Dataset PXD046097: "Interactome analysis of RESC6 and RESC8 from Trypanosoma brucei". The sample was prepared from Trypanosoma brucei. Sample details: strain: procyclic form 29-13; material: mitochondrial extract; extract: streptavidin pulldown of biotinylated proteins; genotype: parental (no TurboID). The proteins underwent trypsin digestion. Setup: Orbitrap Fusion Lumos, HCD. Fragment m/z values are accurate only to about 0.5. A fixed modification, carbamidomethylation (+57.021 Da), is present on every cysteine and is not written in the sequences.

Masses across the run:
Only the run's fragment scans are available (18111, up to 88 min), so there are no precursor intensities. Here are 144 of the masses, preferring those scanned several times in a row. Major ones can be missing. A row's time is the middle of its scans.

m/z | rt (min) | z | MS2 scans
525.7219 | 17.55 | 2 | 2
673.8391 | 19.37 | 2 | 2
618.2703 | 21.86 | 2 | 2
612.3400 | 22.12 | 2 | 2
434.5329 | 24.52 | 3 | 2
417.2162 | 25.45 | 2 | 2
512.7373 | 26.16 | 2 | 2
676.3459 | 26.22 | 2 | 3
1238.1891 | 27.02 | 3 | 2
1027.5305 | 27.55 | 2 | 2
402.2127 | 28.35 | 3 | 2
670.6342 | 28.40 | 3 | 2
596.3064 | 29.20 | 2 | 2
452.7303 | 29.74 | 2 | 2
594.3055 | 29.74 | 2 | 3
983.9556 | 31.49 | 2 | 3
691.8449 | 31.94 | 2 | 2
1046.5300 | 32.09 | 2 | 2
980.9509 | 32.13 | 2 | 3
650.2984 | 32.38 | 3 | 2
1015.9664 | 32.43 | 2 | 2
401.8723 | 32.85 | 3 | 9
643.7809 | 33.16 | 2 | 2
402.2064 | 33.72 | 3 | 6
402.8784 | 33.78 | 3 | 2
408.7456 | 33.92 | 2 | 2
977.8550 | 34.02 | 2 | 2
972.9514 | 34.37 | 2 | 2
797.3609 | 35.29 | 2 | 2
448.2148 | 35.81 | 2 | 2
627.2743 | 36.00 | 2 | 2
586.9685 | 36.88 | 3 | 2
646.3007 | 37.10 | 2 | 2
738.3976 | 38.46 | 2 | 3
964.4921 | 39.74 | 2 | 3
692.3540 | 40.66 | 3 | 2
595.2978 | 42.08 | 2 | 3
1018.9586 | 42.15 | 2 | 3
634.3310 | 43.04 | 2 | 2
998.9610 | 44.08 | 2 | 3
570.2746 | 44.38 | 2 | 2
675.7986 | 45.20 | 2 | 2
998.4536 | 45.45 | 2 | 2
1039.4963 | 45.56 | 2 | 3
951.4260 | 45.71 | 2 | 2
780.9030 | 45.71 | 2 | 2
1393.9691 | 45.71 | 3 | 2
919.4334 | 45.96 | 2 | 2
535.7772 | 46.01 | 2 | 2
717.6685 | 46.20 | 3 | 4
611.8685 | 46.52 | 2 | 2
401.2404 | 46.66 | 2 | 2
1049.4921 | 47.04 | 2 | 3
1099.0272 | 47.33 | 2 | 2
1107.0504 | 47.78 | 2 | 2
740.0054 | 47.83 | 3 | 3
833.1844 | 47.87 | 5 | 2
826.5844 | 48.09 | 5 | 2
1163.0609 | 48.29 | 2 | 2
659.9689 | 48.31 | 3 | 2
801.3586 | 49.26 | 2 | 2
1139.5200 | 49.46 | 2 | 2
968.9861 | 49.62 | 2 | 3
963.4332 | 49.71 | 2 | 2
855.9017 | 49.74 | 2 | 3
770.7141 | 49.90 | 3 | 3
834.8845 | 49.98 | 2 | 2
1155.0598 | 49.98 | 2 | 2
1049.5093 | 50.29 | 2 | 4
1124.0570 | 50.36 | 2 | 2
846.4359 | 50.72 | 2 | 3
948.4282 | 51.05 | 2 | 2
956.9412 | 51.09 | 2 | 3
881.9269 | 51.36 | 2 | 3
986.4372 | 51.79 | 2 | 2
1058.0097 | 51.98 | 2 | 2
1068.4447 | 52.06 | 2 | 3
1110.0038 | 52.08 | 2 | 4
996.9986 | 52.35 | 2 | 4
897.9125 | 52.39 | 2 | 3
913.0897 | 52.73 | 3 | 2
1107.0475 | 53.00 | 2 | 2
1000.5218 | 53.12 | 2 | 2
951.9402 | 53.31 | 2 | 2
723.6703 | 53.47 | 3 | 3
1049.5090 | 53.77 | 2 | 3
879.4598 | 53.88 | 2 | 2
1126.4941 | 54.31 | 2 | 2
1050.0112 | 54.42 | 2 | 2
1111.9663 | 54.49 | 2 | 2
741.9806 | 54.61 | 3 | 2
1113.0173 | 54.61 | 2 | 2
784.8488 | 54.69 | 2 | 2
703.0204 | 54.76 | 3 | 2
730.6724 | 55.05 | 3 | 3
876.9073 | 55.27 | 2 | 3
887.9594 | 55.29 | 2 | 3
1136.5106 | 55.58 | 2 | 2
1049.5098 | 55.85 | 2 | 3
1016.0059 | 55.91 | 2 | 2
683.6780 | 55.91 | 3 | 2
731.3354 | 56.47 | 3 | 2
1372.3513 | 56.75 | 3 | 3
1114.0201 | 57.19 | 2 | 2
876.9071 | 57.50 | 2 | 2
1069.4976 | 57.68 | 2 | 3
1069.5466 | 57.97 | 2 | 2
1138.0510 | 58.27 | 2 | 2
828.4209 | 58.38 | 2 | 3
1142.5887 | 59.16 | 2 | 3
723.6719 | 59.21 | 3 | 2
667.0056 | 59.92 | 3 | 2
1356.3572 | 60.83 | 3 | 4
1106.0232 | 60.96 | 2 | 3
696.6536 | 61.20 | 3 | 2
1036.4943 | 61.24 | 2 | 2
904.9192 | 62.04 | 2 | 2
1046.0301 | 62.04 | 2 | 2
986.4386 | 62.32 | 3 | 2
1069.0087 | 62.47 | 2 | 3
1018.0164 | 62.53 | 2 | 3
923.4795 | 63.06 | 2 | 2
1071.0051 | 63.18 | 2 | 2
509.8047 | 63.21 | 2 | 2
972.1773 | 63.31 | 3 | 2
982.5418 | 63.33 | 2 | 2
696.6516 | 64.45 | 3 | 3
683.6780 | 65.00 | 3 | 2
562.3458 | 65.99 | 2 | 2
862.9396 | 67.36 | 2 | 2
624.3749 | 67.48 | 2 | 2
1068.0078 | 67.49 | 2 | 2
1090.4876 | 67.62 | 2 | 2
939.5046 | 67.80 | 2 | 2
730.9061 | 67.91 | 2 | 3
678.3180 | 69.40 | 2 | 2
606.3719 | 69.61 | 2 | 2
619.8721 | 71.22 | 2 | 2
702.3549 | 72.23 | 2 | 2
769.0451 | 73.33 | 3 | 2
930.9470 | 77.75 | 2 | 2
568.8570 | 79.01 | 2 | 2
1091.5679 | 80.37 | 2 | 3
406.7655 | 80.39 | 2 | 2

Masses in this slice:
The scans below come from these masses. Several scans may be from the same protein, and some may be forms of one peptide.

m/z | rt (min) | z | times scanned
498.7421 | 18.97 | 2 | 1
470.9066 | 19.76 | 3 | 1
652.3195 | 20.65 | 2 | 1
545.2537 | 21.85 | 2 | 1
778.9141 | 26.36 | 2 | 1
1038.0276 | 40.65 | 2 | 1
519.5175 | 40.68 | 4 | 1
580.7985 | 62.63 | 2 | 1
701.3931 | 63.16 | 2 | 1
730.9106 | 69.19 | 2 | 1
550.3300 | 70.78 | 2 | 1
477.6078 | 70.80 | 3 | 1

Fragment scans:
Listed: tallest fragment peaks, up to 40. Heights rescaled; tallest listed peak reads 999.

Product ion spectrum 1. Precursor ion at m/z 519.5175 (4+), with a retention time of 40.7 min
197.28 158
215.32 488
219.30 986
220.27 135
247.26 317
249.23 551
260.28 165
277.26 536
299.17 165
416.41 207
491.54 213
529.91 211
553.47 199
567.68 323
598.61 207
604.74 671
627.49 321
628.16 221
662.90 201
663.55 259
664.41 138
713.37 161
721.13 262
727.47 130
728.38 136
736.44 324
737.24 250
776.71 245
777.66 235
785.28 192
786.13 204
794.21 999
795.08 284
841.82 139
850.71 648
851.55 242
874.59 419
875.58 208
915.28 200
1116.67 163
Candidate peptides: {"VFEIDFAHNQPSHHGVIK": "99%"}
Protein: Acetyl-CoA carboxylase, putative (Tb08.10K10.720, Q57YR7)
Fragment annotation: a2+ = 219.30, b2+ = 247.26, y2+ = 260.28, y5++ = 277.26, y4+ = 416.41, y13+++ = 491.54, y14+++ = 529.91, y5+ = 553.47, y15+++ = 567.68, y11++ = 627.49, y12++ = 662.90, y13-H2O++ = 727.47, y13++ = 736.44, y14++ = 794.21, y15++ = 850.71, y8+ = 874.59, y8+ iso1 = 875.58, y16++ = 915.28, y10+ = 1116.67

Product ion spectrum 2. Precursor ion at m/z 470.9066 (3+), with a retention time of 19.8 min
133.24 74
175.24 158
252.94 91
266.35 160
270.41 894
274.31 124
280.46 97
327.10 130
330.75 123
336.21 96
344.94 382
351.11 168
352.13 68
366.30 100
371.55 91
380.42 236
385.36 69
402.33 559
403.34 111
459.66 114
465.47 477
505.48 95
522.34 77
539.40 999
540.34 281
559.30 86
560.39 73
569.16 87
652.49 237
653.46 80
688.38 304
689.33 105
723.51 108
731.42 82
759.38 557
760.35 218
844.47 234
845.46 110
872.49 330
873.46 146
Candidate peptides: {"CNRQEAIHQVR": "99%"}
Protein: Acetyl-CoA carboxylase, putative (Tb08.10K10.720, Q57YR7)
Fragment annotation: a1+ = 133.24, y1+ = 175.24, y4++ = 270.41, y2+ = 274.31, b4++ = 280.46, y5++ = 327.10, b5++ = 344.94, b6++ = 380.42, y3-NH3+ = 385.36, y3+ = 402.33, y3+ iso1 = 403.34, b8++ = 505.48, y4-NH3+ = 522.34, y4+ = 539.40, y4+ iso1 = 540.34, b4+ = 559.30, y9++ or b9++ = 569.16, y5+ = 652.49, y5+ iso1 = 653.46, b5+ = 688.38, b5+ iso1 = 689.33, y6+ = 723.51, b6+ = 759.38, b6+ iso1 = 760.35, b7+ = 872.49, b7+ iso1 = 873.46

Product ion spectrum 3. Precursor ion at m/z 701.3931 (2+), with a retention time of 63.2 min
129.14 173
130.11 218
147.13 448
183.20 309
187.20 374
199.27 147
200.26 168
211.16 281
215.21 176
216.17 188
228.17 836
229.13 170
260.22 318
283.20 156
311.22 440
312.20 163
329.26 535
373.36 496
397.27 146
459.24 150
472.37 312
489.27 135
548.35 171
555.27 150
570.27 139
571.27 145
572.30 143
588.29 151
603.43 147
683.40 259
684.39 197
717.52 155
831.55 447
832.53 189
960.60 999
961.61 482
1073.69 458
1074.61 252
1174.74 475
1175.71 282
Candidate peptides: {"LNTLENNMVLLK": "99%"}
Protein: Acetyl-CoA carboxylase, putative (Tb08.10K10.720, Q57YR7)
Fragment annotation: y1-H2O+ = 129.14, y1-NH3+ = 130.11, y1+ = 147.13, a2+ = 200.26, b2-NH3+ = 211.16, b2+ = 228.17, y2+ = 260.22, b3-H2O+ = 311.22, b3+ = 329.26, y3+ = 373.36, y4+ = 472.37, b5+ = 571.27, y5+ = 603.43, y6+ = 717.52, y7+ = 831.55, y7+ iso1 = 832.53, y8+ = 960.60, y8+ iso1 = 961.61, y9+ = 1073.69, y9+ iso1 = 1074.61, y10+ = 1174.74, y10+ iso1 = 1175.71

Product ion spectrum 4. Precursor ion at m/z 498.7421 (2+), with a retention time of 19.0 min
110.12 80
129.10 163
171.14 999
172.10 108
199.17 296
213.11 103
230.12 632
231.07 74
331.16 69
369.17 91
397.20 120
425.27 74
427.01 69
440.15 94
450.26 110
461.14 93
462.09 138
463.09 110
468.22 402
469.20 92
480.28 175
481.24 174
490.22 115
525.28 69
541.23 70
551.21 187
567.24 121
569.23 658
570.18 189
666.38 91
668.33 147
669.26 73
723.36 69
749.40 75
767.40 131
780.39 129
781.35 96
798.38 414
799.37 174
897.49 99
Candidate peptides: {"VVGSDHATPN": "80%", "none of these": "20%"}
Protein: Acetyl-CoA carboxylase, putative (Tb08.10K10.720, Q57YR7), if the peptide is right
Fragment annotation: imm H = 110.12, a2+ = 171.14, b2+ = 199.17, y2-NH3+ = 213.11, y2+ = 230.12, y3+ = 331.16, b5-H2O+ or y9-H2O++ = 440.15, b7+ = 666.38, y7-H2O+ = 723.36, b8-H2O+ = 749.40, b8+ = 767.40, y8-H2O+ = 780.39, y8+ = 798.38, y8+ iso1 = 799.37, y9+ = 897.49

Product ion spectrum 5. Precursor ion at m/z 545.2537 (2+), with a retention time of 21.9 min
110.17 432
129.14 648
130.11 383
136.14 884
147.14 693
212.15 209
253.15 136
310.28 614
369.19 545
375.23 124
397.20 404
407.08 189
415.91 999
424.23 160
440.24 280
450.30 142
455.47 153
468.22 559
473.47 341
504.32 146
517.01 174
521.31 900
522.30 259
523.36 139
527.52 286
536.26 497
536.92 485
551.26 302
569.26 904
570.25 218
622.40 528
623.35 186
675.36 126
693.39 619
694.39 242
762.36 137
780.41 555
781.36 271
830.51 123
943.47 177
Candidate peptides: {"GSDHATPNYK": "99%"}
Protein: Acetyl-CoA carboxylase, putative (Tb08.10K10.720, Q57YR7)
Fragment annotation: imm H = 110.17, y1-H2O+ = 129.14, imm Y = 136.14, y1+ = 147.14, y2+ = 310.28, a4+ = 369.19, b4+ = 397.20, y7++ = 415.91, y3+ = 424.23, a5+ = 440.24, b5-H2O+ = 450.30, b5+ = 468.22, y8++ = 473.47, y4-NH3+ = 504.32, y9++ = 517.01, y4+ = 521.31, y4+ iso1 = 522.30, p-H2O++ = 536.26, b6-H2O+ = 551.26, b6+ = 569.26, b6+ iso1 = 570.25, y5+ = 622.40, y5+ iso1 = 623.35, y6-H2O+ = 675.36, y6+ = 693.39, y6+ iso1 = 694.39, b8-H2O+ = 762.36, b8+ = 780.41, b8+ iso1 = 781.36, y7+ = 830.51, b9+ = 943.47

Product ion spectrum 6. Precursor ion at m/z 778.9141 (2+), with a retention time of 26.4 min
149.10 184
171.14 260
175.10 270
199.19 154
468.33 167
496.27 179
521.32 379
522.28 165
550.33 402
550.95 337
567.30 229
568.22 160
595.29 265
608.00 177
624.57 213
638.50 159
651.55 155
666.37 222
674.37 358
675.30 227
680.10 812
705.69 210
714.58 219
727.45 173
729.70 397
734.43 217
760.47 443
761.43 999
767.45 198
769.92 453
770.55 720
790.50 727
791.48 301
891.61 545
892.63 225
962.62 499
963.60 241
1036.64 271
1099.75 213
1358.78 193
Candidate peptides: {"VVGSDHATPNYKLR": "99%"}
Protein: Acetyl-CoA carboxylase, putative (Tb08.10K10.720, Q57YR7)
Fragment annotation: a2+ = 171.14, y1+ = 175.10, b2+ = 199.19, y9++ = 550.33, a6+ = 567.30, b6+ = 595.29, y10++ = 608.00, y11++ = 651.55, b7+ = 666.37, y12++ = 680.10, y13++ = 729.70, b8+ = 767.45, p-H2O++ = 769.92, y6+ = 790.50, y6+ iso1 = 791.48, y7+ = 891.61, y7+ iso1 = 892.63, y8+ = 962.62, y8+ iso1 = 963.60, y9+ = 1099.75, y12+ = 1358.78

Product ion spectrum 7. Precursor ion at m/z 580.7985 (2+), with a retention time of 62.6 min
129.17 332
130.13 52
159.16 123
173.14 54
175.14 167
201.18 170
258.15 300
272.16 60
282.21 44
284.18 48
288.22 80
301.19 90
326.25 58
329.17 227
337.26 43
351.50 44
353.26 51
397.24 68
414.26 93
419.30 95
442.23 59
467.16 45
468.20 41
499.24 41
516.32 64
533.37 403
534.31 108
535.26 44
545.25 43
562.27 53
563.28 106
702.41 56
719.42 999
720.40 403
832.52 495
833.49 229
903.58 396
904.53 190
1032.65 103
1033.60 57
Candidate peptides: {"GAEALWNMLR": "99%"}
Protein: Acetyl-CoA carboxylase, putative (Tb08.10K10.720, Q57YR7)
Fragment annotation: b2+ = 129.17, imm W = 159.16, y1+ = 175.14, b3+ = 258.15, y2+ = 288.22, a4+ = 301.19, b4+ = 329.17, a5+ = 414.26, y3+ = 419.30, b5+ = 442.23, y4-NH3+ = 516.32, y4+ = 533.37, y4+ iso1 = 534.31, y5-NH3+ = 702.41, y5+ = 719.42, y5+ iso1 = 720.40, y6+ = 832.52, y6+ iso1 = 833.49, y7+ = 903.58, y7+ iso1 = 904.53, y8+ = 1032.65, y8+ iso1 = 1033.60

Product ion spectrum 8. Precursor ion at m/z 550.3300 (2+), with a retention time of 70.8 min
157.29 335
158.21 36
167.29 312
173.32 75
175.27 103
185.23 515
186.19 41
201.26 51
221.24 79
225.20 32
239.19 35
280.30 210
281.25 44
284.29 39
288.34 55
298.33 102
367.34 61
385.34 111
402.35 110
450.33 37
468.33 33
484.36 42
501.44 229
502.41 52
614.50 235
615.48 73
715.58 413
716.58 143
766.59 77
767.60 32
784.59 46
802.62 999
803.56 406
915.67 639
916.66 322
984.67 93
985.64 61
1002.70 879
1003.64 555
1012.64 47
Candidate peptides: {"PSLSTLVNLR": "99%"}
Protein: Acetyl-CoA carboxylase, putative (Tb08.10K10.720, Q57YR7)
Fragment annotation: a2+ = 157.29, b2-H2O+ = 167.29, y1+ = 175.27, b2+ = 185.23, b3-H2O+ = 280.30, y2+ = 288.34, b3+ = 298.33, b4-H2O+ = 367.34, b4+ = 385.34, y3+ = 402.35, b5-H2O+ = 468.33, y4-NH3+ = 484.36, y4+ = 501.44, y4+ iso1 = 502.41, y5+ = 614.50, y5+ iso1 = 615.48, y6+ = 715.58, y6+ iso1 = 716.58, y7+ = 802.62, y7+ iso1 = 803.56, y8+ = 915.67, y8+ iso1 = 916.66, y9-H2O+ = 984.67, y9+ = 1002.70, y9+ iso1 = 1003.64

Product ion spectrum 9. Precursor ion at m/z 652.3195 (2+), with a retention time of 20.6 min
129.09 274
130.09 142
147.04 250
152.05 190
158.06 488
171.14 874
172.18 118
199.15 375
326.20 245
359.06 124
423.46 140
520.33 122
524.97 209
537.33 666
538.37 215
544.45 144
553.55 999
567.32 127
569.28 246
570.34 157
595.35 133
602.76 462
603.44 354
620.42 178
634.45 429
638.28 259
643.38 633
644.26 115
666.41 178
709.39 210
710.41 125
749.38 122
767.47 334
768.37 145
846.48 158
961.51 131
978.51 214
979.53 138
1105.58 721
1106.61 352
Candidate peptides: not identified

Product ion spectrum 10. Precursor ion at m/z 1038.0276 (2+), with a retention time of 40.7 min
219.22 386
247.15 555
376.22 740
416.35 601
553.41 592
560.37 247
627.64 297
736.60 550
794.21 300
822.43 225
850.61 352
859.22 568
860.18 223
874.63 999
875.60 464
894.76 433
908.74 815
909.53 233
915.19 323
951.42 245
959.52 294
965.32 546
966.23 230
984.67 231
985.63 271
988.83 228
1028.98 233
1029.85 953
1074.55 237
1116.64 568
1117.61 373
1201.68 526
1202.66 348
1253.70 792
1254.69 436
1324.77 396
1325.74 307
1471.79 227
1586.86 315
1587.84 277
Same neutral mass as scan 1, in a different charge state and at about the same time. The peaks in common include that scan's y5+, y8+, y10+, y11++, y13++, y14++, y15++ and y16++.
Candidate peptides: {"VFEIDFAHNQPSHHGVIK": "99%"}
Protein: Acetyl-CoA carboxylase, putative (Tb08.10K10.720, Q57YR7)
Fragment annotation: a2+ = 219.22, b2+ = 247.15, b3+ = 376.22, y4+ = 416.35, y5+ = 553.41, y11++ = 627.64, y13++ = 736.60, y14++ = 794.21, b7+ = 822.43, y15++ = 850.61, b15++ = 859.22, y8+ = 874.63, y8+ iso1 = 875.60, b16++ = 908.74, y16++ = 915.19, b8+ = 959.52, b17++ = 965.32, y9-H2O+ = 984.67, y9-NH3+ = 985.63, y17++ = 988.83, p-H2O++ = 1028.98, y10+ = 1116.64, y10+ iso1 = 1117.61, b10+ = 1201.68, b10+ iso1 = 1202.66, y11+ = 1253.70, y11+ iso1 = 1254.69, y12+ = 1324.77, y12+ iso1 = 1325.74, y13+ = 1471.79, y14+ = 1586.86, y14+ iso1 = 1587.84

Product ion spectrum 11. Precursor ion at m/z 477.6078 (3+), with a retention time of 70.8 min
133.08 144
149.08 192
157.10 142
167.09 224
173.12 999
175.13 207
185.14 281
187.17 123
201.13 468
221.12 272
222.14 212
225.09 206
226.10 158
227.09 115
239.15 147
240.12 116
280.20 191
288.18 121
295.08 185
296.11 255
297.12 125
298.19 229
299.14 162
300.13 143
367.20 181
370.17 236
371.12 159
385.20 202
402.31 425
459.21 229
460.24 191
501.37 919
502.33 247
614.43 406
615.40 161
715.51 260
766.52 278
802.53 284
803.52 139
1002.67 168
Against scan 8, this peptide measures about 331.16 Da heavier. Recurring here: that scan's y1+, y2+, y3+, y4+, y5+, y6+, y7+ and y9+.
Candidate peptides: {"SLMPSLSTLVNLR": "99%"}
Protein: Acetyl-CoA carboxylase, putative (Tb08.10K10.720, Q57YR7)
Fragment annotation: y1-H2O+ = 157.10, a2+ = 173.12, y1+ = 175.13, b2+ = 201.13, y2+ = 288.18, y3+ = 402.31, y4+ = 501.37, y4+ iso1 = 502.33, y5+ = 614.43, y5+ iso1 = 615.40, y6+ = 715.51, y7+ = 802.53, y7+ iso1 = 803.52, y9+ = 1002.67

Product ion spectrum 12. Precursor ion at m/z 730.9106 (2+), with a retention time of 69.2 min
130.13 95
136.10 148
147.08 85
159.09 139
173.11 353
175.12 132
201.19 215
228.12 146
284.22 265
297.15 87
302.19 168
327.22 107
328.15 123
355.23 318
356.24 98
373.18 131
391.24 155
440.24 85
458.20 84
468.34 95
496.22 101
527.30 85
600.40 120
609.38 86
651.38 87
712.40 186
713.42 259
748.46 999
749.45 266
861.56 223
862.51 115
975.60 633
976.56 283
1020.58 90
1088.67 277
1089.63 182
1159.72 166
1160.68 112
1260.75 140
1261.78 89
Candidate peptides: {"SLTALNLPFISER": "99%"}
Protein: Acetyl-CoA carboxylase, putative (Tb08.10K10.720, Q57YR7)
Fragment annotation: a2+ = 173.11, y1+ = 175.12, b2+ = 201.19, b3-H2O+ = 284.22, b3+ = 302.19, b4-H2O+ = 355.23, b4-H2O+ iso1 = 356.24, b4+ = 373.18, y3+ = 391.24, b5-H2O+ = 468.34, b6+ = 600.40, y5+ = 651.38, b7+ = 713.42, y6+ = 748.46, y6+ iso1 = 749.45, y7+ = 861.56, y7+ iso1 = 862.51, y8+ = 975.60, y8+ iso1 = 976.56, y9+ = 1088.67, y9+ iso1 = 1089.63, y10+ = 1159.72, y10+ iso1 = 1160.68, y11+ = 1260.75, y11+ iso1 = 1261.78

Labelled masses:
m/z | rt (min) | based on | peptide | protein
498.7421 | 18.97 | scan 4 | VVGSDHATPN (uncertain) | Tb08.10K10.720, if the peptide is right
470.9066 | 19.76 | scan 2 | CNRQEAIHQVR | Tb08.10K10.720
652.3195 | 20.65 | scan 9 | unknown | -
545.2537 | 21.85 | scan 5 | GSDHATPNYK | Tb08.10K10.720
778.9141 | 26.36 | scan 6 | VVGSDHATPNYKLR | Tb08.10K10.720
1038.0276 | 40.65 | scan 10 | VFEIDFAHNQPSHHGVIK | Tb08.10K10.720
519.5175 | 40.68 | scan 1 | VFEIDFAHNQPSHHGVIK | Tb08.10K10.720
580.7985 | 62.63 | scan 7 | GAEALWNMLR | Tb08.10K10.720
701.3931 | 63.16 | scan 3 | LNTLENNMVLLK | Tb08.10K10.720
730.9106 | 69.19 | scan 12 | SLTALNLPFISER | Tb08.10K10.720
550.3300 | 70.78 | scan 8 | PSLSTLVNLR | Tb08.10K10.720
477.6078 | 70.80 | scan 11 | SLMPSLSTLVNLR | Tb08.10K10.720

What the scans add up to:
- Scans 1, 2, 3, 5, 6, 7, 8, 10, 11 and 12: 9 peptides of Acetyl-CoA carboxylase, putative (Tb08.10K10.720, Q57YR7). These scans cover residues 773-782, 811-837, 857-867, 876-893 and 896-920 of its 2181 residues. Scan 4 may belong here too.